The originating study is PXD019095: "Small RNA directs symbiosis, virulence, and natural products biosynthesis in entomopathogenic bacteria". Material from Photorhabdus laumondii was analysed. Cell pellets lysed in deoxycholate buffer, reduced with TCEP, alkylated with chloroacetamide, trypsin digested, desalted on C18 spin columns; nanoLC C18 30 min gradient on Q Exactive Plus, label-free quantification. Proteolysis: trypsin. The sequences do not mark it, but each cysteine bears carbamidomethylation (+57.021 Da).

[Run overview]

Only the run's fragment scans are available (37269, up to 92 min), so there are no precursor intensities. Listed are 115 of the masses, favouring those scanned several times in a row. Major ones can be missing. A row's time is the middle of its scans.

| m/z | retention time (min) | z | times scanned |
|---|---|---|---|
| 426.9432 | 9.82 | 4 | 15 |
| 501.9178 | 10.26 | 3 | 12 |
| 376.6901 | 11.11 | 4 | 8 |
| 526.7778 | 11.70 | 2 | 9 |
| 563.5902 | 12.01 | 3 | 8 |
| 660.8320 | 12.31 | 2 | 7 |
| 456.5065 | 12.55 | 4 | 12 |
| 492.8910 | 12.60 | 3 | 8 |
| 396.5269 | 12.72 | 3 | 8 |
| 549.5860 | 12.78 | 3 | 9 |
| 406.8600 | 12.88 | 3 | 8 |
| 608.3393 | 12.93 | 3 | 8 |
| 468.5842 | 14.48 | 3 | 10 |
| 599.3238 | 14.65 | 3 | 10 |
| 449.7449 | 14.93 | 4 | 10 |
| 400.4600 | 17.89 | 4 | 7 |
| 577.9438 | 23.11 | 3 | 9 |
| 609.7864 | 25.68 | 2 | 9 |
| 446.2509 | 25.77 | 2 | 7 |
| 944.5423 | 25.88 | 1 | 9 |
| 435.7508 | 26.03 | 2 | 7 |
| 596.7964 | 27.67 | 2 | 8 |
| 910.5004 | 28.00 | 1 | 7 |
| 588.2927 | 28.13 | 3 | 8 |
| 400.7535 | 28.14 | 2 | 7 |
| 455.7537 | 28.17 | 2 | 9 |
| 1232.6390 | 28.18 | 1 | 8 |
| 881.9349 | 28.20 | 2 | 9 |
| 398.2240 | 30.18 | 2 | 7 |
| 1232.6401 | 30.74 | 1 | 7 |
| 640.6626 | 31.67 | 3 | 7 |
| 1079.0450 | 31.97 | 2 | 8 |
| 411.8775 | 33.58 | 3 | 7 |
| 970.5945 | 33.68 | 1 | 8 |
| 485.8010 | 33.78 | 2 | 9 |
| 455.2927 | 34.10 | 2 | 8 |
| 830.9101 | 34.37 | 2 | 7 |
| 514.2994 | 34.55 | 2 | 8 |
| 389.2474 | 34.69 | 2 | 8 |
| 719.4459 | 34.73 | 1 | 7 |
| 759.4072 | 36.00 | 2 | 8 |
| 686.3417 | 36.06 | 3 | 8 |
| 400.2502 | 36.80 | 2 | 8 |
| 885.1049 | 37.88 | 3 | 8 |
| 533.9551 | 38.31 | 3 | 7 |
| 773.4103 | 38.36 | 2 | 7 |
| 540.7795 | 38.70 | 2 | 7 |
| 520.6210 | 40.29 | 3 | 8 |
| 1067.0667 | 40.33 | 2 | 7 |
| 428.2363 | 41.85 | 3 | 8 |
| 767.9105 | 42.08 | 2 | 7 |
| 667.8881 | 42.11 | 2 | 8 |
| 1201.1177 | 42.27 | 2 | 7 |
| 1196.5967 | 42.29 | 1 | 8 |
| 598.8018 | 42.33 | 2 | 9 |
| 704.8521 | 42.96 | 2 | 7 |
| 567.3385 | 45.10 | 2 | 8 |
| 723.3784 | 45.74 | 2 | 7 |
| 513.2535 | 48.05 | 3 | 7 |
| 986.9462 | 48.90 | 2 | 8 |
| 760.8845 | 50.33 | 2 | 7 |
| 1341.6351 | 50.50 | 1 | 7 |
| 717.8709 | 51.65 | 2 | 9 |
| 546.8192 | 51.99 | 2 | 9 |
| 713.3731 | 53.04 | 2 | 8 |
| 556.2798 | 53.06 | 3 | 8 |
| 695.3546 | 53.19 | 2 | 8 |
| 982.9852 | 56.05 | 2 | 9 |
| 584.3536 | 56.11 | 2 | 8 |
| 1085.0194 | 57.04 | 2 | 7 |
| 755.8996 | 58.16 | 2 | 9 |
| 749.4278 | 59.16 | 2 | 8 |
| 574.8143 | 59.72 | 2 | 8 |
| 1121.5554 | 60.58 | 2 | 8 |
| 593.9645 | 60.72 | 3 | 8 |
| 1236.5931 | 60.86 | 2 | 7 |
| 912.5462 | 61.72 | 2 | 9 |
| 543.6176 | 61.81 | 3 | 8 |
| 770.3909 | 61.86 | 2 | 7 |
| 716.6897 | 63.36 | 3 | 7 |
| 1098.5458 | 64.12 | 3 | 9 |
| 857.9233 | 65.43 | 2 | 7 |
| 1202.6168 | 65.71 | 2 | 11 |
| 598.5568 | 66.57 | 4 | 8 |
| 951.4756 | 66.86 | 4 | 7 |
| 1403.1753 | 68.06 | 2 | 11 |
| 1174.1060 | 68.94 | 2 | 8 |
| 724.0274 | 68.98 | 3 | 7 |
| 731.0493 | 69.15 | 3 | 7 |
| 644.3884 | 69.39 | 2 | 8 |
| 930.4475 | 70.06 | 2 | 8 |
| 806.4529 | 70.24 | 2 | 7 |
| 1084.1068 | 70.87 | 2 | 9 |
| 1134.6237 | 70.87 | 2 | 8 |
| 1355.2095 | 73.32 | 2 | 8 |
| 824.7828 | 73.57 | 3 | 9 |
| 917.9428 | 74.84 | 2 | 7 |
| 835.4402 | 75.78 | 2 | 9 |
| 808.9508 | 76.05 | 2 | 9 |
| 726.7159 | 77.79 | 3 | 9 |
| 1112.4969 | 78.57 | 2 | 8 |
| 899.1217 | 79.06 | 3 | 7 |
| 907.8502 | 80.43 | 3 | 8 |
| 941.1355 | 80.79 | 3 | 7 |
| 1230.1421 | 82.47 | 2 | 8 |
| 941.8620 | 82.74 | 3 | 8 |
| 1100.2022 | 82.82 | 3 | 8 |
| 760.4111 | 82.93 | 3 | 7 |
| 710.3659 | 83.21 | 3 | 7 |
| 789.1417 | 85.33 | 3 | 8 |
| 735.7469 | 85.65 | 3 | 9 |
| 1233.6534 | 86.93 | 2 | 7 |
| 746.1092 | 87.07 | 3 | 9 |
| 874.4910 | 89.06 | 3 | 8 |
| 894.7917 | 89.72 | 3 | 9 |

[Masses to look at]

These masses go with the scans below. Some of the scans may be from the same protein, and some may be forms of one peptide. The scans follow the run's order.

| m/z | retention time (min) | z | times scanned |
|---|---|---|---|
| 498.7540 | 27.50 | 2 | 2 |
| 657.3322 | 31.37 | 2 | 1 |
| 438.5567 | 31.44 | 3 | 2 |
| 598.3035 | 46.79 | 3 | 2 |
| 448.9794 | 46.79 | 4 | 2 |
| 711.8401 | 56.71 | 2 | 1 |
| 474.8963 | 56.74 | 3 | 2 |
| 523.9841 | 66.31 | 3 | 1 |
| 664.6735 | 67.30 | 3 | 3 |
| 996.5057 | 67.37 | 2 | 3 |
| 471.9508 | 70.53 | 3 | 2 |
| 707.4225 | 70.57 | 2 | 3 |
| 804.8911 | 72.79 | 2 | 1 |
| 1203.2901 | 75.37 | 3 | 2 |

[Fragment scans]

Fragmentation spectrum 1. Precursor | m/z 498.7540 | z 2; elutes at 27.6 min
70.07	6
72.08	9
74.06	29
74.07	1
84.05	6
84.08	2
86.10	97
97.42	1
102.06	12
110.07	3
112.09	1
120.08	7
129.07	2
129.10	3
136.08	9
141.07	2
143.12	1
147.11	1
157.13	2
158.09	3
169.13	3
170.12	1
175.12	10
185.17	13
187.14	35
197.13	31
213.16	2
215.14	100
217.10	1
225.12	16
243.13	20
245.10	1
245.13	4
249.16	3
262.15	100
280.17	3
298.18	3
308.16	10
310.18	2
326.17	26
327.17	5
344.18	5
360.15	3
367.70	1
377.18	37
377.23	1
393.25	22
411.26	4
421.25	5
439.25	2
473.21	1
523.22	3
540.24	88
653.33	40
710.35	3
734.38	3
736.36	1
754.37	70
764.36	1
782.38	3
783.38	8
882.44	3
Peaks accounted for:
y1 175.12
y2 262.15
y3 377.18
y4 540.24
y5 653.33
y5 2+ 327.17
y6 754.37
b2 243.13
b3 344.18
y1-NH3 158.09
y2-NH3 245.13
y3-NH3 360.15
y4-NH3 523.22
y6-H2O 736.36
b2-H2O 225.12
b3-H2O 326.17
b4-H2O 439.25
a1 102.06
a2 215.14
imm. T 74.06
imm. E-H2O 84.05
imm. L/I 86.10
imm. R-NH3 112.09
imm. Y 136.08
Candidate peptides:
1. ELTLYDSR	0.99
Source protein: Stringent starvation protein A (sspA, A0A6L9JJN5)

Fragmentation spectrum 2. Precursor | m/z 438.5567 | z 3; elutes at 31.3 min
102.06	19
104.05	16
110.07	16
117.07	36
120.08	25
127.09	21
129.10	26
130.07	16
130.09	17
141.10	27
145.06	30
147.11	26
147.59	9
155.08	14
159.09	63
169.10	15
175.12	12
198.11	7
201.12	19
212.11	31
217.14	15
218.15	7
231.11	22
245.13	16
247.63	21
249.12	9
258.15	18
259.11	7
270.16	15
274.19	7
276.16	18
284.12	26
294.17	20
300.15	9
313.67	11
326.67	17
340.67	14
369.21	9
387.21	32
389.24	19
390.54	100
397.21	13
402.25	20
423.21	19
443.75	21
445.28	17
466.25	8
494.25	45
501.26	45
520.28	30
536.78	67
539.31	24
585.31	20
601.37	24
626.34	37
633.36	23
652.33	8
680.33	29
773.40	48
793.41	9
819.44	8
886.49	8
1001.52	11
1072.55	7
Peaks accounted for:
y1 175.12
y2 274.19
y3 402.25
y4 539.31
y4 2+ 270.16
y5 626.34
y5 2+ 313.67
y6 773.40
y6 2+ 387.21
y7 886.49
y7 2+ 443.75
y8 1001.52
y8 2+ 501.26
y9 1072.55
y9 2+ 536.78
y10 2+ 585.31
y10 3+ 390.54
b2 145.06
a2 117.07
internal-PAD 284.12
internal-ADI 300.15
internal-PADI 397.21
imm. H 110.07
imm. F 120.08
Candidate peptides:
1. SGPADIFSHQVR	0.99
Source protein: Stringent starvation protein A (sspA, A0A6L9JJN5)

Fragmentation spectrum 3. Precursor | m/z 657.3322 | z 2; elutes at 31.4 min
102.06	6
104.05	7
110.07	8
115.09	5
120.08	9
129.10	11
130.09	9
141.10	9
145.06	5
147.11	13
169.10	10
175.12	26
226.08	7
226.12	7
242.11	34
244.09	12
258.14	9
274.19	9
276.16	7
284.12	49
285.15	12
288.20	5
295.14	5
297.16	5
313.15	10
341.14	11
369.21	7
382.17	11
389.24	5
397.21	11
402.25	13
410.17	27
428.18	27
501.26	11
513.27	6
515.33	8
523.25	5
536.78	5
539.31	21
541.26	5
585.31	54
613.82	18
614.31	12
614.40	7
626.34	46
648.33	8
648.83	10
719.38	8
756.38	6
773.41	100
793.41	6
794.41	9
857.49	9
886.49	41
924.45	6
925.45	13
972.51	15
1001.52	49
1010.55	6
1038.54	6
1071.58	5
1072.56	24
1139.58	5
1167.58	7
The same neutral mass as scan 2, at another charge and at about the same time. Shared peaks include that scan's y5, y6, y7, y8, y8 2+, y9, y9 2+ and y10 2+.
Peaks accounted for:
y1 175.12
y2 274.19
y3 402.25
y4 539.31
y5 626.34
y6 773.41
y7 886.49
y8 1001.52
y8 2+ 501.26
y9 1072.56
y9 2+ 536.78
y10 2+ 585.31
y11 2+ 613.82
b2 145.06
b3 242.11
b4 313.15
b5 428.18
b6 541.26
y6-NH3 756.38
b4-H2O 295.14
b5-H2O 410.17
b6-H2O 523.25
a4 285.15
a6 513.27
parent-H2O 2+ 648.33
internal-PA-CO 141.10
internal-PA 169.10
internal-GPA 226.12
internal-PAD 284.12
internal-GPAD 341.14
internal-PADI 397.21
imm. H 110.07
imm. F 120.08
y11 2+ M+1 614.31
parent-H2O 2+ M+1 648.83
Candidate peptides:
1. SGPADIFSHQVR	0.99
Source protein: Stringent starvation protein A (sspA, A0A6L9JJN5)

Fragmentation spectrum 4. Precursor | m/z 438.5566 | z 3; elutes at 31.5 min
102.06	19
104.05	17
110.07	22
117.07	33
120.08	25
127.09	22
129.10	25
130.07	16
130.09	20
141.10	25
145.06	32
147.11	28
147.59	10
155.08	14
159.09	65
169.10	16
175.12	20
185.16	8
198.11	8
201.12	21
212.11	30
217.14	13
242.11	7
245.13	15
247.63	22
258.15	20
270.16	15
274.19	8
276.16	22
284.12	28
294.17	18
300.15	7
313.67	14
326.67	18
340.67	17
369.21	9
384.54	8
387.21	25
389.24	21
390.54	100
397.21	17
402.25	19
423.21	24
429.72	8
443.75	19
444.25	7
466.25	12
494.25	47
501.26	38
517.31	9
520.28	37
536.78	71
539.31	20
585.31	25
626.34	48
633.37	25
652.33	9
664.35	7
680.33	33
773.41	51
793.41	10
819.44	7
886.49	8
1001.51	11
Same precursor as scan 2 and at about the same time. The peaks in common include scan 2's y6 2+, y7, y7 2+, y8, y8 2+, y9 2+, y10 2+ and y10 3+.
Peaks accounted for:
y1 175.12
y2 274.19
y3 402.25
y4 539.31
y4 2+ 270.16
y5 626.34
y5 2+ 313.67
y6 773.41
y6 2+ 387.21
y7 886.49
y7 2+ 443.75
y8 1001.51
y8 2+ 501.26
y9 2+ 536.78
y10 2+ 585.31
y10 3+ 390.54
b2 145.06
b3 242.11
a2 117.07
internal-PAD 284.12
internal-ADI 300.15
internal-PADI 397.21
imm. H 110.07
imm. F 120.08
y7 2+ M+1 444.25
Candidate peptides:
1. SGPADIFSHQVR	0.99
Source protein: Stringent starvation protein A (sspA, A0A6L9JJN5)

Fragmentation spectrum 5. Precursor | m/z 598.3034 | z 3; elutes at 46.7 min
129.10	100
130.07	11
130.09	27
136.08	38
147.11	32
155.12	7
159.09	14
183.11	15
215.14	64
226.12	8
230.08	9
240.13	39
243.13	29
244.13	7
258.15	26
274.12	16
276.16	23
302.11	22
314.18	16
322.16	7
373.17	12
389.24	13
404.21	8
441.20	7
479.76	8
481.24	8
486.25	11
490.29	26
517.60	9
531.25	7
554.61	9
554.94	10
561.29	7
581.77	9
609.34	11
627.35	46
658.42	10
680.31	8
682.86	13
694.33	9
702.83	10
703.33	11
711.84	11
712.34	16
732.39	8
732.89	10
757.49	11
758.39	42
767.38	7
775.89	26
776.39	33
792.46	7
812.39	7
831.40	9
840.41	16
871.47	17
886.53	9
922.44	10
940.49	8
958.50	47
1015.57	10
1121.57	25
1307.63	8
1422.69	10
Peaks accounted for:
y1 147.11
y2 276.16
y3 389.24
y4 490.29
y5 627.35
y5 2+ 314.18
y6 758.39
y7 871.47
y8 958.50
y8 2+ 479.76
y9 1121.57
y9 2+ 561.29
y11 1422.69
y11 2+ 711.84
y12 2+ 775.89
y12 3+ 517.60
y13 2+ 840.41
b2 243.13
b4 486.25
b7 922.44
b11 2+ 702.83
y1-H2O 129.10
y1-NH3 130.09
y2-H2O 258.15
y2-NH3 2+ 130.07
y5-H2O 609.34
y8-H2O 940.49
y11-NH3 2+ 703.33
y12-NH3 2+ 767.38
y13-H2O 2+ 831.40
b11-NH3 2+ 694.33
a2 215.14
internal-KD 244.13
internal-DW-CO 274.12
internal-DW 302.11
internal-EKD 373.17
internal-HTIE 481.24
imm. Y 136.08
imm. W 159.09
y11 2+ M+1 712.34
y12 2+ M+1 776.39
Candidate peptides:
1. IEKDWYSLMHTIEK	0.99
Source protein: Stringent starvation protein A (sspA, A0A6L9JJN5)

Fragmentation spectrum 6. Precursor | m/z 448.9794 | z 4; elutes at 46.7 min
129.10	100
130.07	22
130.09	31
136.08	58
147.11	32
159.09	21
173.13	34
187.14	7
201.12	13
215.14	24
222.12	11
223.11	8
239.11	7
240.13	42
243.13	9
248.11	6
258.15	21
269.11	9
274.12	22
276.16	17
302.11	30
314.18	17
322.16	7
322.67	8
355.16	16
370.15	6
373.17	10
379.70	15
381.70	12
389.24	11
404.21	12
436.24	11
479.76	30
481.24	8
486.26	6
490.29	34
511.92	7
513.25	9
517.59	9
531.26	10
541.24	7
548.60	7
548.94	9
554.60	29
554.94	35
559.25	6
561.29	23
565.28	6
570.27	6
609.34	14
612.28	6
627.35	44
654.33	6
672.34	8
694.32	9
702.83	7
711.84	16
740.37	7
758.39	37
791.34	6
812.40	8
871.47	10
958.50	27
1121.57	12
Same neutral mass as scan 5, in a different charge state and at about the same time. Recurring here: scan 5's y6, y7, y8, y8 2+, y9, y9 2+, y11 2+ and y12 3+.
Peaks accounted for:
y1 147.11
y2 276.16
y3 389.24
y4 490.29
y5 627.35
y5 2+ 314.18
y6 758.39
y6 2+ 379.70
y7 871.47
y7 2+ 436.24
y8 958.50
y8 2+ 479.76
y9 1121.57
y9 2+ 561.29
y10 2+ 654.33
y11 2+ 711.84
y12 3+ 517.59
b2 243.13
b4 486.26
b5 672.34
b11 2+ 702.83
y1-H2O 129.10
y1-NH3 130.09
y2-H2O 258.15
y5-H2O 609.34
y6-H2O 740.37
b11-NH3 2+ 694.32
a2 215.14
internal-SL-CO 173.13
internal-SL 201.12
internal-HT 239.11
internal-MH 269.11
internal-DW-CO 274.12
internal-DW 302.11
internal-EKD-H2O 355.16
internal-MHT 370.15
internal-EKD 373.17
internal-HTIE 481.24
internal-EKDW 559.25
imm. Y 136.08
imm. W 159.09
Candidate peptides:
1. IEKDWYSLMHTIEK	0.99
Source protein: Stringent starvation protein A (sspA, A0A6L9JJN5)

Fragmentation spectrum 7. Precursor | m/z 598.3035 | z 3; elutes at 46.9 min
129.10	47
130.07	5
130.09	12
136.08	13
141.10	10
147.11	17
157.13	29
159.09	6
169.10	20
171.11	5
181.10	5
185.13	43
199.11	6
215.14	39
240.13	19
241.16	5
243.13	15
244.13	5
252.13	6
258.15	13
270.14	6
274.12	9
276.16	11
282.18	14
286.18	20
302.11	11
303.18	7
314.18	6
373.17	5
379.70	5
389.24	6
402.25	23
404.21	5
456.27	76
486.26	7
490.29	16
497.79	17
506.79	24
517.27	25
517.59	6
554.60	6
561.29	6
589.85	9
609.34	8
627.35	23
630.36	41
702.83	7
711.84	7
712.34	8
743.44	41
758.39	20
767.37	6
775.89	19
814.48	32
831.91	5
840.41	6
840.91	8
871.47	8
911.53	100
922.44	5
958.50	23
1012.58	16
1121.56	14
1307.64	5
The same neutral mass as scan 6, at another charge and at about the same time. Shared peaks include that scan's y6, y6 2+, y7, y8, y9, y9 2+, y11 2+ and y12 3+.
Peaks accounted for:
y1 147.11
y2 276.16
y3 389.24
y4 490.29
y5 627.35
y5 2+ 314.18
y6 758.39
y6 2+ 379.70
y7 871.47
y8 958.50
y9 1121.56
y9 2+ 561.29
y10 1307.64
y11 2+ 711.84
y12 2+ 775.89
y12 3+ 517.59
y13 2+ 840.41
b2 243.13
b4 486.26
b7 922.44
b11 2+ 702.83
y1-H2O 129.10
y1-NH3 130.09
y2-H2O 258.15
y2-NH3 2+ 130.07
y5-H2O 609.34
y12-NH3 2+ 767.37
a2 215.14
internal-EKD 373.17
imm. Y 136.08
imm. W 159.09
y11 2+ M+1 712.34
y13 2+ M+1 840.91
Candidate peptides:
1. IEKDWYSLMHTIEK	0.99
Source protein: Stringent starvation protein A (sspA, A0A6L9JJN5)
Likely also present: ALTPALIDVGAR, 2+, precursor 598.85. Ions: b2 185.13, b3 286.18, y3 303.18, y4 402.25, y5 517.27, y6 630.36, y7 743.44, y8 814.48, y9 911.53, y10 1012.58

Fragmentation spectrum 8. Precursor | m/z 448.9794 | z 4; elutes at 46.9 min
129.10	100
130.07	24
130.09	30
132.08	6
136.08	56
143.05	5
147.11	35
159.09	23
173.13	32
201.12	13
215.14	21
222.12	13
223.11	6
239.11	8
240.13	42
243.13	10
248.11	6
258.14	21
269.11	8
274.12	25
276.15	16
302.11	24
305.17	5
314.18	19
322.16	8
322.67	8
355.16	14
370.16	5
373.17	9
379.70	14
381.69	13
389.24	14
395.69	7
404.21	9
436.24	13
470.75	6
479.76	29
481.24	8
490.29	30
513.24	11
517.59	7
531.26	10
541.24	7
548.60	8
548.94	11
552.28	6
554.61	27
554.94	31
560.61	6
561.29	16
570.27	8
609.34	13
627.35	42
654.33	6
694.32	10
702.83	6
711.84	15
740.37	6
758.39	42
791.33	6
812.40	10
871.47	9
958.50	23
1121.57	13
Same precursor as scan 6 and at about the same time. The peaks in common include scan 6's y7 2+, y8, y8 2+, y9, y9 2+, y10 2+, y11 2+ and y12 3+.
Peaks accounted for:
y1 147.11
y2 276.15
y3 389.24
y4 490.29
y5 627.35
y5 2+ 314.18
y6 758.39
y6 2+ 379.70
y7 871.47
y7 2+ 436.24
y8 958.50
y8 2+ 479.76
y9 1121.57
y9 2+ 561.29
y10 2+ 654.33
y11 2+ 711.84
y12 3+ 517.59
y13 3+ 560.61
b2 243.13
b11 2+ 702.83
y1-H2O 129.10
y1-NH3 130.09
y2-H2O 258.14
y5-H2O 609.34
y5-H2O 2+ 305.17
y6-H2O 740.37
y8-H2O 2+ 470.75
y9-H2O 2+ 552.28
b11-NH3 2+ 694.32
a2 215.14
internal-SL-CO 173.13
internal-SL 201.12
internal-HT 239.11
internal-MH 269.11
internal-DW-CO 274.12
internal-DW 302.11
internal-EKD-H2O 355.16
internal-MHT 370.16
internal-EKD 373.17
internal-HTIE 481.24
imm. Y 136.08
imm. W 159.09
Candidate peptides:
1. IEKDWYSLMHTIEK	0.99
Source protein: Stringent starvation protein A (sspA, A0A6L9JJN5)

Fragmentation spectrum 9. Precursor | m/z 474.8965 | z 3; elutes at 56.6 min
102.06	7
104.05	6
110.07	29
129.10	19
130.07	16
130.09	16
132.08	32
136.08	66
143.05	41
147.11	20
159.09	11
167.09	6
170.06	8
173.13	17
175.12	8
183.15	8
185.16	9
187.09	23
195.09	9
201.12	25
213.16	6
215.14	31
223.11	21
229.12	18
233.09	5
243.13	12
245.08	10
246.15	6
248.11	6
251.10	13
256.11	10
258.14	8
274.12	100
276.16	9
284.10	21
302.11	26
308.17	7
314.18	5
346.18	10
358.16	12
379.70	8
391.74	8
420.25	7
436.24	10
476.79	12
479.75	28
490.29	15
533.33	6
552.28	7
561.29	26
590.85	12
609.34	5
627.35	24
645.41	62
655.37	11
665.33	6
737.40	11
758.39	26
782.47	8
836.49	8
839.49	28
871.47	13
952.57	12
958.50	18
Relative to scan 5, this peptide measures about 370.22 Da lighter. Shared peaks include that scan's y4, y5, y5 2+, y6, y7, y8, y8 2+ and y9 2+.
Peaks accounted for:
y1 147.11
y2 276.16
y4 490.29
y5 627.35
y5 2+ 314.18
y6 758.39
y6 2+ 379.70
y7 871.47
y7 2+ 436.24
y8 958.50
y8 2+ 479.75
y9 2+ 561.29
b2 302.11
y1-H2O 129.10
y1-NH3 130.09
y2-H2O 258.14
y5-H2O 609.34
y9-H2O 2+ 552.28
b2-H2O 284.10
a2 274.12
internal-SL-CO 173.13
internal-SL 201.12
internal-TI 215.14
internal-YS-CO 223.11
internal-YS-H2O 233.09
internal-IE 243.13
internal-YS 251.10
imm. E 102.06
imm. M 104.05
imm. H 110.07
imm. Y 136.08
imm. W 159.09
Candidate peptides:
1. DWYSLMHTIEK	0.99
Source protein: Stringent starvation protein A (sspA, A0A6L9JJN5)

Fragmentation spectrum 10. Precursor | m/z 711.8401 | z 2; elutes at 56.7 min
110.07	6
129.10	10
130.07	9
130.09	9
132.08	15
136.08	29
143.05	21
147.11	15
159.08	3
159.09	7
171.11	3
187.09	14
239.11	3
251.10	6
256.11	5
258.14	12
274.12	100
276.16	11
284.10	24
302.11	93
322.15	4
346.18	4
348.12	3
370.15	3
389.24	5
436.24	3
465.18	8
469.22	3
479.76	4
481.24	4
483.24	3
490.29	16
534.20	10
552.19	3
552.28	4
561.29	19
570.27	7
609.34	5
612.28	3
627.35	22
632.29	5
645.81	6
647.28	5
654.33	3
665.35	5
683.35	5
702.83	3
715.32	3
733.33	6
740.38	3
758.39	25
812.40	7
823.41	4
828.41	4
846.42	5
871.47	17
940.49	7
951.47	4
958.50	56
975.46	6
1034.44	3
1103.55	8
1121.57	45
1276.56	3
Same neutral mass as scan 9, in a different charge state and at about the same time. Shared peaks include that scan's y4, y5, y6, y7, y7 2+, y8, y8 2+ and y9 2+.
Peaks accounted for:
y1 147.11
y2 276.16
y3 389.24
y4 490.29
y5 627.35
y6 758.39
y7 871.47
y7 2+ 436.24
y8 958.50
y8 2+ 479.76
y9 1121.57
y9 2+ 561.29
y10 2+ 654.33
b2 302.11
b3 465.18
b8 1034.44
b10 1276.56
y1-H2O 129.10
y1-NH3 130.09
y2-H2O 258.14
y5-H2O 609.34
y6-H2O 740.38
y8-H2O 940.49
y9-H2O 1103.55
y9-H2O 2+ 552.28
y10-NH3 2+ 645.81
b2-H2O 284.10
b4-H2O 534.20
b5-H2O 647.28
a2 274.12
parent-H2O 2+ 702.83
internal-HT 239.11
internal-YS 251.10
internal-MHT 370.15
internal-SLMH 469.22
internal-HTIE 481.24
internal-LMHT 483.24
imm. H 110.07
imm. Y 136.08
imm. W 159.09
Candidate peptides:
1. DWYSLMHTIEK	0.99
Source protein: Stringent starvation protein A (sspA, A0A6L9JJN5)

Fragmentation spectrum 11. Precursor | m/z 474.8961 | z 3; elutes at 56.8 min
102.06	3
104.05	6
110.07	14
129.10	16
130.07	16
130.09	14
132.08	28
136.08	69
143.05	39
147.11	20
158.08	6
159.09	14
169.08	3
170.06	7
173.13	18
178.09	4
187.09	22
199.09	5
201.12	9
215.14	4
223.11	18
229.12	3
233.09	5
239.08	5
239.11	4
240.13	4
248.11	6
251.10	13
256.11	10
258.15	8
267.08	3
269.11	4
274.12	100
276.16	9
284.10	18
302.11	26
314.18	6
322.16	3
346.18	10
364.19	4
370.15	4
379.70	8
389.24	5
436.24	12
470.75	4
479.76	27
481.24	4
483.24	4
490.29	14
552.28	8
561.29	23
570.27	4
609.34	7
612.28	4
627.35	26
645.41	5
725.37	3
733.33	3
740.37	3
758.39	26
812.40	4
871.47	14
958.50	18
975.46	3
The same neutral mass as scan 10, in a different charge state and at about the same time. Shared peaks include that scan's y4, y5, y6, y7, y7 2+, y8, y8 2+ and y9 2+.
Peaks accounted for:
y1 147.11
y2 276.16
y3 389.24
y4 490.29
y5 627.35
y5 2+ 314.18
y6 758.39
y6 2+ 379.70
y7 871.47
y7 2+ 436.24
y8 958.50
y8 2+ 479.76
y9 2+ 561.29
b2 302.11
y1-H2O 129.10
y1-NH3 130.09
y2-H2O 258.15
y5-H2O 609.34
y6-H2O 740.37
y8-H2O 2+ 470.75
y9-H2O 2+ 552.28
b2-H2O 284.10
a2 274.12
internal-SL-CO 173.13
internal-SL 201.12
internal-TI 215.14
internal-YS-CO 223.11
internal-YS-H2O 233.09
internal-HT 239.11
internal-YS 251.10
internal-MH 269.11
internal-YSL-H2O 346.18
internal-YSL 364.19
internal-MHT 370.15
internal-HTIE 481.24
internal-LMHT 483.24
imm. E 102.06
imm. M 104.05
imm. H 110.07
imm. Y 136.08
imm. W 159.09
Candidate peptides:
1. DWYSLMHTIEK	0.99
Source protein: Stringent starvation protein A (sspA, A0A6L9JJN5)

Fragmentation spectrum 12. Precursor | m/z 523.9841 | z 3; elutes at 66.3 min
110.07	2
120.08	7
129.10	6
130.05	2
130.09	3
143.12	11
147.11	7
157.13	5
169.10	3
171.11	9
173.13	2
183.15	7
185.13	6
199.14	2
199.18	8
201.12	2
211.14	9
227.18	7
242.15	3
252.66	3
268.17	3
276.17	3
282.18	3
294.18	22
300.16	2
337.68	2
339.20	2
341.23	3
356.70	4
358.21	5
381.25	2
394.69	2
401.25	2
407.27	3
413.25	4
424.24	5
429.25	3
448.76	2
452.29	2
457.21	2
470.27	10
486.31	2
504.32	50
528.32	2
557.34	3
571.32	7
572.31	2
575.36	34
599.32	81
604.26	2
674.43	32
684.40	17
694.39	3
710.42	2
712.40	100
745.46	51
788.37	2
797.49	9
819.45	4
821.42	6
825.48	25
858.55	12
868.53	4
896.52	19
Peaks accounted for:
y1 147.11
y2 294.18
y3 407.27
y4 504.32
y4 2+ 252.66
y5 575.36
y7 745.46
y8 858.55
b3 341.23
b4 470.27
b5 599.32
b5 2+ 300.16
b6 712.40
b6 2+ 356.70
b7 825.48
b7 2+ 413.25
b8 896.52
b8 2+ 448.76
y1-H2O 129.10
y1-NH3 130.09
y2-H2O 276.17
y4-H2O 486.31
b6-H2O 694.39
a5 571.32
a6 684.40
a7 797.49
a8 868.53
internal-AV-CO 143.12
internal-LA-CO 157.13
internal-AP 169.10
internal-AV 171.11
internal-PI-CO 183.15
internal-LA 185.13
internal-LL-CO 199.18
internal-PI 211.14
internal-LL 227.18
internal-AVA 242.15
internal-VAP 268.17
internal-API 282.18
internal-AVAP 339.20
internal-PIF 358.21
internal-VAPI 381.25
internal-APIF 429.25
imm. F 120.08
a5 M+1 572.31
Candidate peptides:
1. RLAEELLAVAPIFK	0.99
Source protein: Stringent starvation protein A (sspA, A0A6L9JJN5)

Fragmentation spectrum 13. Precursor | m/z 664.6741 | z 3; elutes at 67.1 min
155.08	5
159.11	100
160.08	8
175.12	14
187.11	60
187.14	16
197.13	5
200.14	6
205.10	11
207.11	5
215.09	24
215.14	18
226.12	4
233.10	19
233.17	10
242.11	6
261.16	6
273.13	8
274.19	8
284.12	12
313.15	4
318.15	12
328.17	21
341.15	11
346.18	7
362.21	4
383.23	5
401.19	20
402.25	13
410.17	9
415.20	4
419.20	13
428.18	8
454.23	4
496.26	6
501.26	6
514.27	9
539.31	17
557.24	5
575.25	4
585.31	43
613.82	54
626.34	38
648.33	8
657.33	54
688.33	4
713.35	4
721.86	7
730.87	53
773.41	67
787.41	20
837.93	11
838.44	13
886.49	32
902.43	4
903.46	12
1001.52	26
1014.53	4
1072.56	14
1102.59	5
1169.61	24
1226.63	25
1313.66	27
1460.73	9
Compared with scan 3, the neutral mass is about 678.35 Da heavier. Shared peaks include scan 3's y5, y6, y7, y8, y8 2+, y9, y10 2+ and y11 2+.
Peaks accounted for:
y1 175.12
y2 274.19
y3 402.25
y4 539.31
y5 626.34
y6 773.41
y7 886.49
y8 1001.52
y8 2+ 501.26
y9 1072.56
y10 1169.61
y10 2+ 585.31
y11 1226.63
y11 2+ 613.82
y12 1313.66
y12 2+ 657.33
y13 1460.73
y13 2+ 730.87
y14 2+ 787.41
y15 2+ 837.93
y16 2+ 903.46
b2 187.11
b3 318.15
b4 419.20
y12-H2O 2+ 648.33
y13-H2O 2+ 721.86
b4-H2O 401.19
b5-H2O 514.27
a2 159.11
internal-GP 155.08
internal-TL-CO 187.14
internal-TL-H2O 197.13
internal-MT-CO 205.10
internal-MT-H2O 215.09
internal-TL 215.14
internal-GPA 226.12
internal-MT 233.10
internal-LF-CO 233.17
internal-SGP 242.11
internal-LF 261.16
internal-PAD 284.12
internal-SGPA 313.15
internal-MTL-H2O 328.17
internal-GPAD 341.15
internal-MTL 346.18
internal-TLF 362.21
y15 2+ M+1 838.44
Candidate peptides:
1. SVMTLFSGPADIFSHQVR	0.99
Source protein: Stringent starvation protein A (sspA, A0A6L9JJN5)

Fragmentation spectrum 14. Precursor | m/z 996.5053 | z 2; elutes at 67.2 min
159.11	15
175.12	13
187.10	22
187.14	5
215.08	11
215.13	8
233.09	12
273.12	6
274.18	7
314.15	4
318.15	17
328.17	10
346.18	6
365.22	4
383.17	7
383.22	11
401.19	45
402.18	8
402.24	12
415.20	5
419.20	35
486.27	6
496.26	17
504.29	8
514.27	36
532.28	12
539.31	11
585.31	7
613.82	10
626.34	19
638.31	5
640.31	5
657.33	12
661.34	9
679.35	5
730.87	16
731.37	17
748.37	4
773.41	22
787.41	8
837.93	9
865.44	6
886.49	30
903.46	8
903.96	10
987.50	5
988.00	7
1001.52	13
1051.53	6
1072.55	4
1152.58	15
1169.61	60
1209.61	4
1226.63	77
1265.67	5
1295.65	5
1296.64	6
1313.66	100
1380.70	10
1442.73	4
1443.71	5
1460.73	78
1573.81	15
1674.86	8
The same neutral mass as scan 13, in a different charge state and at about the same time. Shared peaks include that scan's y11 2+, y12, y12 2+, y13, y13 2+, y14 2+, y15 2+ and y16 2+.
Peaks accounted for:
y4 539.31
y5 626.34
y6 773.41
y7 886.49
y8 1001.52
y9 1072.55
y10 1169.61
y10 2+ 585.31
y11 1226.63
y11 2+ 613.82
y12 1313.66
y12 2+ 657.33
y13 1460.73
y13 2+ 730.87
y14 1573.81
y14 2+ 787.41
y15 1674.86
y15 2+ 837.93
y16 2+ 903.46
b3 318.15
b4 419.20
b5 532.28
b6 679.35
y10-NH3 1152.58
y11-NH3 1209.61
y12-H2O 1295.65
y12-NH3 1296.64
y13-H2O 1442.73
y13-NH3 1443.71
b4-H2O 401.19
b5-H2O 514.27
b6-H2O 661.34
b7-H2O 748.37
a5 504.29
parent-H2O 2+ 987.50
internal-TL-CO 187.14
internal-MT-H2O 215.08
internal-TL 215.13
internal-MT 233.09
internal-MTL-H2O 328.17
internal-MTL 346.18
b4-H2O M+1 402.18
y13 2+ M+1 731.37
y16 2+ M+1 903.96
parent-H2O 2+ M+1 988.00
Candidate peptides:
1. SVMTLFSGPADIFSHQVR	0.99
Source protein: Stringent starvation protein A (sspA, A0A6L9JJN5)

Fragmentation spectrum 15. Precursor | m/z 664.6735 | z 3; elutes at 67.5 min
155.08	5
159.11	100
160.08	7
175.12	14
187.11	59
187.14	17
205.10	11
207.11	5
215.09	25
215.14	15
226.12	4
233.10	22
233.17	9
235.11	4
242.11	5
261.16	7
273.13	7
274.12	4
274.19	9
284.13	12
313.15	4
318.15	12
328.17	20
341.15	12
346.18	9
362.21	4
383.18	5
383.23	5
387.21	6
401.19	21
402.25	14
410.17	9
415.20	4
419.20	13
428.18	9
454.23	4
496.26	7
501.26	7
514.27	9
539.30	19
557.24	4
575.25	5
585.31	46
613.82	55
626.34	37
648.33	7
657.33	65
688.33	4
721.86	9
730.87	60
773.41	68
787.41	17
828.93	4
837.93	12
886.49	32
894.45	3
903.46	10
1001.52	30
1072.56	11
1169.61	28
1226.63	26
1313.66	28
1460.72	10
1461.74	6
Same precursor as scan 13 and at about the same time. Shared peaks include scan 13's y11 2+, y12, y12 2+, y13, y13 2+, y14 2+, y15 2+ and y16 2+.
Peaks accounted for:
y1 175.12
y2 274.19
y3 402.25
y4 539.30
y5 626.34
y6 773.41
y6 2+ 387.21
y7 886.49
y8 1001.52
y8 2+ 501.26
y9 1072.56
y10 1169.61
y10 2+ 585.31
y11 1226.63
y11 2+ 613.82
y12 1313.66
y12 2+ 657.33
y13 1460.72
y13 2+ 730.87
y14 2+ 787.41
y15 2+ 837.93
y16 2+ 903.46
b2 187.11
b3 318.15
b4 419.20
y12-H2O 2+ 648.33
y13-H2O 2+ 721.86
y15-H2O 2+ 828.93
y16-H2O 2+ 894.45
b4-H2O 401.19
b5-H2O 514.27
a2 159.11
internal-GP 155.08
internal-TL-CO 187.14
internal-MT-CO 205.10
internal-FS-CO 207.11
internal-MT-H2O 215.09
internal-TL 215.14
internal-GPA 226.12
internal-MT 233.10
internal-LF-CO 233.17
internal-FS 235.11
internal-SGP 242.11
internal-LF 261.16
internal-PAD 284.13
internal-SGPA 313.15
internal-MTL-H2O 328.17
internal-GPAD 341.15
internal-MTL 346.18
internal-TLF 362.21
y13 M+1 1461.74
Candidate peptides:
1. SVMTLFSGPADIFSHQVR	0.99
Source protein: Stringent starvation protein A (sspA, A0A6L9JJN5)

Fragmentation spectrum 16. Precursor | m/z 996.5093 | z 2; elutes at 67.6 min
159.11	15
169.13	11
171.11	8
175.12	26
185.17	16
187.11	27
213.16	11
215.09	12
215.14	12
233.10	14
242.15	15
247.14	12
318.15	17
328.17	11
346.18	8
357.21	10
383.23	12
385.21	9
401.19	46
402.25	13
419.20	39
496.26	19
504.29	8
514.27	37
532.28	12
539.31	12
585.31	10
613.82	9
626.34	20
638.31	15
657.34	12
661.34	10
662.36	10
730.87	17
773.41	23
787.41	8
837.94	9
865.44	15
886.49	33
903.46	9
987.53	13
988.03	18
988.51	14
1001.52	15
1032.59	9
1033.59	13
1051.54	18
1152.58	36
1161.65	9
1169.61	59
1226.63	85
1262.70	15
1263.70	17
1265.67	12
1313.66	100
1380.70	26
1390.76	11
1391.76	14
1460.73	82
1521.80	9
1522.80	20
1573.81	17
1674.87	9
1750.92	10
Same neutral mass as scan 13, at another charge and at about the same time. The peaks in common include scan 13's y11 2+, y12, y12 2+, y13, y13 2+, y14 2+, y15 2+ and y16 2+.
Peaks accounted for:
y1 175.12
y3 402.25
y4 539.31
y5 626.34
y6 773.41
y7 886.49
y8 1001.52
y10 1169.61
y10 2+ 585.31
y11 1226.63
y11 2+ 613.82
y12 1313.66
y12 2+ 657.34
y13 1460.73
y13 2+ 730.87
y14 1573.81
y14 2+ 787.41
y15 1674.87
y15 2+ 837.94
y16 2+ 903.46
b2 187.11
b3 318.15
b4 419.20
b5 532.28
y10-NH3 1152.58
b4-H2O 401.19
b5-H2O 514.27
b6-H2O 661.34
a2 159.11
a5 504.29
internal-MT-H2O 215.09
internal-TL 215.14
internal-MT 233.10
internal-MTL-H2O 328.17
internal-MTL 346.18
Candidate peptides:
1. SVMTLFSGPADIFSHQVR	0.99
Source protein: Stringent starvation protein A (sspA, A0A6L9JJN5)

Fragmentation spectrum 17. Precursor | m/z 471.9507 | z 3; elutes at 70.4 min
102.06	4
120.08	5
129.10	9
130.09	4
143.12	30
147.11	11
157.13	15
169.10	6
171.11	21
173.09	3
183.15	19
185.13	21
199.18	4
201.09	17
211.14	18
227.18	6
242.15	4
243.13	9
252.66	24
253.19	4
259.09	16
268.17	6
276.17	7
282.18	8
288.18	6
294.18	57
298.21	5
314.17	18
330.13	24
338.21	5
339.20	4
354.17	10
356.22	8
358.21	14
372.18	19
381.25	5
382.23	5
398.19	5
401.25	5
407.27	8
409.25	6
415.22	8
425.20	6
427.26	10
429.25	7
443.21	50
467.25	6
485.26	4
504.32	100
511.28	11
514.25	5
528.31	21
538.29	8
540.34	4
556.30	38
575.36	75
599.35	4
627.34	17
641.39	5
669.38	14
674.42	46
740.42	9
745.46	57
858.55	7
Relative to scan 12, the neutral mass is about 156.10 Da lighter. The peaks in common include that scan's y1, y2, y3, y4, y4 2+, y5, y7 and y8. Shifted by that mass: scan 12's b3 to 185.13 (b2 here), b4 to 314.17 (b3 here), b5 to 443.21 (b4 here), b6 to 556.30 (b5 here), b7 to 669.38 (b6 here).
Peaks accounted for:
y1 147.11
y2 294.18
y3 407.27
y4 504.32
y4 2+ 252.66
y5 575.36
y5 2+ 288.18
y6 674.42
y7 745.46
y8 858.55
b2 185.13
b3 314.17
b4 443.21
b5 556.30
b6 669.38
b7 740.42
y1-H2O 129.10
y1-NH3 130.09
y2-H2O 276.17
b4-H2O 425.20
b5-H2O 538.29
a2 157.13
a4 415.22
a5 528.31
a6 641.39
internal-AV-CO 143.12
internal-AP 169.10
internal-AV 171.11
internal-AE-CO 173.09
internal-PI-CO 183.15
internal-LL-CO 199.18
internal-AE 201.09
internal-PI 211.14
internal-LL 227.18
internal-AVA 242.15
internal-EL 243.13
internal-EE 259.09
internal-VAP 268.17
internal-API 282.18
internal-LLA 298.21
internal-AEE 330.13
internal-ELL-H2O 338.21
internal-AVAP 339.20
internal-EEL-H2O 354.17
internal-ELL 356.22
internal-PIF 358.21
internal-EEL 372.18
internal-VAPI 381.25
internal-ELLA 427.26
internal-APIF 429.25
internal-EELL 485.26
imm. E 102.06
imm. F 120.08
Candidate peptides:
1. LAEELLAVAPIFK	0.99
Source protein: Stringent starvation protein A (sspA, A0A6L9JJN5)

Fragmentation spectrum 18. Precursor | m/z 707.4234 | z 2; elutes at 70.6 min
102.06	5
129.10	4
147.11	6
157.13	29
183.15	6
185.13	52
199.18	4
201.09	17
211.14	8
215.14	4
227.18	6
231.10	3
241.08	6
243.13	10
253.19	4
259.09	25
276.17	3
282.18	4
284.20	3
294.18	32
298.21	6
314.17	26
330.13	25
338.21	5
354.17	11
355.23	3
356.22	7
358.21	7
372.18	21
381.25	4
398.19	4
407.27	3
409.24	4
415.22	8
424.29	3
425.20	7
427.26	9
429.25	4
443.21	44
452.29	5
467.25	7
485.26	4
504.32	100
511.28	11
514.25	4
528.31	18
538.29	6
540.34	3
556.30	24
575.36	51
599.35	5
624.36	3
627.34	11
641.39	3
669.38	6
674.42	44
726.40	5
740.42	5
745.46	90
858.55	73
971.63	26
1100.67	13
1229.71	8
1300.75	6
The same neutral mass as scan 17, in a different charge state and at about the same time. Shared peaks include that scan's y1, y2, y3, y4, y5, y6, y7 and y8.
Peaks accounted for:
y1 147.11
y2 294.18
y3 407.27
y4 504.32
y5 575.36
y6 674.42
y7 745.46
y8 858.55
y9 971.63
y10 1100.67
y11 1229.71
y12 1300.75
b2 185.13
b3 314.17
b4 443.21
b5 556.30
b6 669.38
b7 740.42
y1-H2O 129.10
y2-H2O 276.17
b4-H2O 425.20
b5-H2O 538.29
a2 157.13
a4 415.22
a5 528.31
a6 641.39
internal-PI-CO 183.15
internal-LL-CO 199.18
internal-AE 201.09
internal-PI 211.14
internal-EL-CO 215.14
internal-LL 227.18
internal-EE-CO 231.10
internal-EE-H2O 241.08
internal-EL 243.13
internal-EE 259.09
internal-API 282.18
internal-LAV 284.20
internal-LLA 298.21
internal-AEE 330.13
internal-ELL-H2O 338.21
internal-EEL-H2O 354.17
internal-LAVA 355.23
internal-ELL 356.22
internal-PIF 358.21
internal-EEL 372.18
internal-VAPI 381.25
internal-ELLA 427.26
internal-APIF 429.25
internal-EELL 485.26
imm. E 102.06
Candidate peptides:
1. LAEELLAVAPIFK	0.99
Source protein: Stringent starvation protein A (sspA, A0A6L9JJN5)

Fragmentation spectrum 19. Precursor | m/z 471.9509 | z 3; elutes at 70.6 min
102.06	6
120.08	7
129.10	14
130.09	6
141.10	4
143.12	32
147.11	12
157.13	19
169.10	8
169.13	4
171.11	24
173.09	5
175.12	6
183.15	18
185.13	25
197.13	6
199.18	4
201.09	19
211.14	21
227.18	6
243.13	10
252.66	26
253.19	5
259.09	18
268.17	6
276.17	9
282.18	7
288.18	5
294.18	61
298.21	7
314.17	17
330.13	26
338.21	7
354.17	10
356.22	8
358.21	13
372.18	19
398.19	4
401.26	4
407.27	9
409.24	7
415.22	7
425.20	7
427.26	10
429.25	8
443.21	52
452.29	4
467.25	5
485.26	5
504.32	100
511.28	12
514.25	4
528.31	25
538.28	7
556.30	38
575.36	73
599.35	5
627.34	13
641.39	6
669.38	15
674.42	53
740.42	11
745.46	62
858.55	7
The same precursor as scan 17 and at about the same time. The peaks in common include that scan's y3, y4, y4 2+, y5, y5 2+, y6, y7 and y8.
Peaks accounted for:
y1 147.11
y2 294.18
y3 407.27
y4 504.32
y4 2+ 252.66
y5 575.36
y5 2+ 288.18
y6 674.42
y7 745.46
y8 858.55
b2 185.13
b3 314.17
b4 443.21
b5 556.30
b6 669.38
b7 740.42
y1-H2O 129.10
y1-NH3 130.09
y2-H2O 276.17
b4-H2O 425.20
b5-H2O 538.28
a2 157.13
a4 415.22
a5 528.31
a6 641.39
internal-AP-CO 141.10
internal-AV-CO 143.12
internal-AP 169.10
internal-AV 171.11
internal-AE-CO 173.09
internal-PI-CO 183.15
internal-LL-CO 199.18
internal-AE 201.09
internal-PI 211.14
internal-LL 227.18
internal-EL 243.13
internal-EE 259.09
internal-VAP 268.17
internal-API 282.18
internal-LLA 298.21
internal-AEE 330.13
internal-ELL-H2O 338.21
internal-EEL-H2O 354.17
internal-ELL 356.22
internal-PIF 358.21
internal-EEL 372.18
internal-ELLA 427.26
internal-APIF 429.25
internal-EELL 485.26
imm. E 102.06
imm. F 120.08
Candidate peptides:
1. LAEELLAVAPIFK	0.99
Source protein: Stringent starvation protein A (sspA, A0A6L9JJN5)

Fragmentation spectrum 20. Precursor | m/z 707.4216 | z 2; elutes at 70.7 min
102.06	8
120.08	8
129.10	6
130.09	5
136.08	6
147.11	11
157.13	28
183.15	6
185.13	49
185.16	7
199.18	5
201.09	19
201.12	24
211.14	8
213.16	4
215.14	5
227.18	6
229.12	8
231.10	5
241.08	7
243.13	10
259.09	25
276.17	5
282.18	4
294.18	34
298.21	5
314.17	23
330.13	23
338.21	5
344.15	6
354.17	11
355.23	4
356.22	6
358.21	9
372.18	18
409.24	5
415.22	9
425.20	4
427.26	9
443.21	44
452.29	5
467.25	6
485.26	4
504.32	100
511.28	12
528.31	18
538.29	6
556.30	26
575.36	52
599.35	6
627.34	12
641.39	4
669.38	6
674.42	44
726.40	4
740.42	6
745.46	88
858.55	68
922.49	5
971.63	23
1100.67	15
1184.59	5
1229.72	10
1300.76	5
The same neutral mass as scan 17, at another charge and at about the same time. Recurring here: that scan's b7, y1, y2, y4, y5, y6, y7 and y8.
Peaks accounted for:
y1 147.11
y2 294.18
y4 504.32
y5 575.36
y6 674.42
y7 745.46
y8 858.55
y9 971.63
y10 1100.67
y11 1229.72
y12 1300.76
b2 185.13
b3 314.17
b4 443.21
b5 556.30
b6 669.38
b7 740.42
y1-H2O 129.10
y1-NH3 130.09
y2-H2O 276.17
b4-H2O 425.20
b5-H2O 538.29
a2 157.13
a4 415.22
a5 528.31
a6 641.39
internal-PI-CO 183.15
internal-LL-CO 199.18
internal-AE 201.09
internal-PI 211.14
internal-EL-CO 215.14
internal-LL 227.18
internal-EE-CO 231.10
internal-EE-H2O 241.08
internal-EL 243.13
internal-EE 259.09
internal-API 282.18
internal-LLA 298.21
internal-AEE 330.13
internal-ELL-H2O 338.21
internal-EEL-H2O 354.17
internal-LAVA 355.23
internal-ELL 356.22
internal-PIF 358.21
internal-EEL 372.18
internal-ELLA 427.26
internal-EELL 485.26
imm. E 102.06
imm. F 120.08
Candidate peptides:
1. LAEELLAVAPIFK	0.99
Source protein: Stringent starvation protein A (sspA, A0A6L9JJN5)

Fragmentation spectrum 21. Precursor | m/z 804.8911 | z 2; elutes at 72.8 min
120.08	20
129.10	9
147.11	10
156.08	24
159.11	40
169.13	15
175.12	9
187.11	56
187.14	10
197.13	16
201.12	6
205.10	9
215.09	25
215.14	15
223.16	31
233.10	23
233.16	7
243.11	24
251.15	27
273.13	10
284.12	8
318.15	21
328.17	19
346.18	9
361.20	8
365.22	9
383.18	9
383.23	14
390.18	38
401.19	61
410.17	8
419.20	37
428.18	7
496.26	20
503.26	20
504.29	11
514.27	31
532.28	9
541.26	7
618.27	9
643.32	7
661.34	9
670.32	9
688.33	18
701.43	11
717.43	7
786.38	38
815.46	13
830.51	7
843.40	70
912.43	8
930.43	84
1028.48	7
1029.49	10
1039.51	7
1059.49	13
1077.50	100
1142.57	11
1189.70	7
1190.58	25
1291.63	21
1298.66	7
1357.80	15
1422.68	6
Relative to scan 14, this peptide measures about 383.23 Da lighter. Shared peaks include scan 14's b3, b4 and b5. Moved by the same mass: that scan's y4 to 156.08 (y1 here), y5 to 243.11 (y2 here), y6 to 390.18 (y3 here), y7 to 503.26 (y4 here), y10 to 786.38 (y7 here).
Peaks accounted for:
y1 156.08
y2 243.11
y3 390.18
y4 503.26
y7 786.38
y8 843.40
y9 930.43
y10 1077.50
y11 1190.58
y12 1291.63
y13 1422.68
b2 187.11
b3 318.15
b4 419.20
b5 532.28
y9-H2O 912.43
y10-H2O 1059.49
b4-H2O 401.19
b5-H2O 514.27
b6-H2O 661.34
a2 159.11
a5 504.29
internal-TL-CO 187.14
internal-TL-H2O 197.13
internal-MT-CO 205.10
internal-MT-H2O 215.09
internal-TL 215.14
internal-MT 233.10
internal-PAD 284.12
internal-MTL-H2O 328.17
internal-MTL 346.18
imm. F 120.08
Candidate peptides:
1. SVMTLFSGPADIFSH	0.99
Source protein: Stringent starvation protein A (sspA, A0A6L9JJN5)

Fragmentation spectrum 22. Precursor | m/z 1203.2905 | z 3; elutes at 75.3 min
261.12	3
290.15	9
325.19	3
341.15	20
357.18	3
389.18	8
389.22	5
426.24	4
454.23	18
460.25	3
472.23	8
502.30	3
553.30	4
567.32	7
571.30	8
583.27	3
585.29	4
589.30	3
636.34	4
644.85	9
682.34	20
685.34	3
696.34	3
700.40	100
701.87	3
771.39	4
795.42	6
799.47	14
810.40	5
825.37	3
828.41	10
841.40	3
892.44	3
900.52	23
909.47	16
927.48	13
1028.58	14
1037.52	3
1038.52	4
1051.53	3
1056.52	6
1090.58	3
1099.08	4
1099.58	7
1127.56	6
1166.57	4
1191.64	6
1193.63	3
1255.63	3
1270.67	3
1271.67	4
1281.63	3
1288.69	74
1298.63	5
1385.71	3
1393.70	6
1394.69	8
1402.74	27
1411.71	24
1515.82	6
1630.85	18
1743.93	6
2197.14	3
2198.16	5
Peaks accounted for:
y2 290.15
y3 389.22
y4 502.30
y6 700.40
y7 799.47
y8 900.52
y9 1028.58
y10 1191.64
y11 1288.69
y11 2+ 644.85
y12 1402.74
y12 2+ 701.87
y13 1515.82
y14 1630.85
y15 1743.93
y19 2197.14
y19 2+ 1099.08
b8 828.41
b9 927.48
b10 1056.52
b11 1127.56
b13 1298.63
b14 1411.71
y11-H2O 1270.67
y11-NH3 1271.67
y11-NH3 2+ 636.34
y12-NH3 1385.71
y19-NH3 2+ 1090.58
b4-H2O 325.19
b5-H2O 454.23
b6-H2O 553.30
b7-H2O 682.34
b8-H2O 810.40
b9-H2O 909.47
b12-H2O 1166.57
b14-H2O 1393.70
b14-NH3 1394.69
internal-PY 261.12
internal-PQD 341.15
internal-VEQ 357.18
internal-PYQ 389.18
internal-QTVP 426.24
internal-PQDLI 567.32
internal-PYQTV 589.30
y19 2+ M+1 1099.58
y19 M+1 2198.16
Candidate peptides:
1. GVSVEVEQVEAGNLPQDLIDLNPYQTVPTLVDR	0.99
Source protein: Stringent starvation protein A (sspA, A0A6L9JJN5)

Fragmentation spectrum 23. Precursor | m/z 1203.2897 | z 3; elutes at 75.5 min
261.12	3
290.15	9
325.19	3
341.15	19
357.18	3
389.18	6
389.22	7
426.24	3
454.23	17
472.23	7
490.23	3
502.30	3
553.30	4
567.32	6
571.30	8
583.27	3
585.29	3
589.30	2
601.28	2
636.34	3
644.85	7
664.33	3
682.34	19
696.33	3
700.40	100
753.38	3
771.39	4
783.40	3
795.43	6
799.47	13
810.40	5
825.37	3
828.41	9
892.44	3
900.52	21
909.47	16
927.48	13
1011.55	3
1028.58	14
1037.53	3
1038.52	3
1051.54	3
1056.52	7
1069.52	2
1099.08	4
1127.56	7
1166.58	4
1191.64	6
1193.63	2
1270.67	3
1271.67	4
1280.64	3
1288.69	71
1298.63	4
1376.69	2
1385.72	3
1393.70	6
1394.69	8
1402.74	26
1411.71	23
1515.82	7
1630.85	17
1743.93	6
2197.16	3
Same precursor as scan 22 and at about the same time. Shared peaks include that scan's y11, y11 2+, y12, y13, y14, y15, y19 and y19 2+.
Peaks accounted for:
y2 290.15
y3 389.22
y4 502.30
y6 700.40
y7 799.47
y8 900.52
y9 1028.58
y10 1191.64
y11 1288.69
y11 2+ 644.85
y12 1402.74
y13 1515.82
y14 1630.85
y15 1743.93
y19 2197.16
y19 2+ 1099.08
b8 828.41
b9 927.48
b10 1056.52
b11 1127.56
b13 1298.63
b14 1411.71
y9-NH3 1011.55
y11-H2O 1270.67
y11-NH3 1271.67
y11-NH3 2+ 636.34
y12-NH3 1385.72
b4-H2O 325.19
b5-H2O 454.23
b6-H2O 553.30
b7-H2O 682.34
b8-H2O 810.40
b9-H2O 909.47
b10-H2O 1038.52
b12-H2O 1166.58
b14-H2O 1393.70
b14-NH3 1394.69
internal-PY 261.12
internal-PQD 341.15
internal-VEQ 357.18
internal-PYQ 389.18
internal-QTVP 426.24
internal-PYQT 490.23
internal-PQDLI 567.32
internal-PYQTV 589.30
Candidate peptides:
1. GVSVEVEQVEAGNLPQDLIDLNPYQTVPTLVDR	0.99
Source protein: Stringent starvation protein A (sspA, A0A6L9JJN5)

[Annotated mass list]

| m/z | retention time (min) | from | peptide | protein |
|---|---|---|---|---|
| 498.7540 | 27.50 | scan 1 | ELTLYDSR | sspA |
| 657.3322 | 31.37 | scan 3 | SGPADIFSHQVR | sspA |
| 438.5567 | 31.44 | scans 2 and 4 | SGPADIFSHQVR | sspA |
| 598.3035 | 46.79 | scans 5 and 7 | IEKDWYSLMHTIEK | sspA |
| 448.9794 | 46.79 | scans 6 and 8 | IEKDWYSLMHTIEK | sspA |
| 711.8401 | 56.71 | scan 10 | DWYSLMHTIEK | sspA |
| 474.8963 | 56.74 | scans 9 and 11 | DWYSLMHTIEK | sspA |
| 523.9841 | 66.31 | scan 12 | RLAEELLAVAPIFK | sspA |
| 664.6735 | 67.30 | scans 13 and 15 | SVMTLFSGPADIFSHQVR | sspA |
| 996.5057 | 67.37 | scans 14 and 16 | SVMTLFSGPADIFSHQVR | sspA |
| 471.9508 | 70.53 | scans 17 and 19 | LAEELLAVAPIFK | sspA |
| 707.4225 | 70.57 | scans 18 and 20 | LAEELLAVAPIFK | sspA |
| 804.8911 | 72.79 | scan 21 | SVMTLFSGPADIFSH | sspA |
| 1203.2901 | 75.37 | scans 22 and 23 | GVSVEVEQVEAGNLPQDLIDLNPYQTVPTLVDR | sspA |

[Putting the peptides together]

- Scans 1, 2, 3, 4, 5, 6, 7, 8, 9, 10, 11, 12, 13, 14, 15, 16, 17, 18, 19, 20, 21, 22 and 23: 9 peptides of Stringent starvation protein A (sspA, A0A6L9JJN5). These scans cover residues 9-26, 33-73, 106-119 and 131-144 of its 213 residues.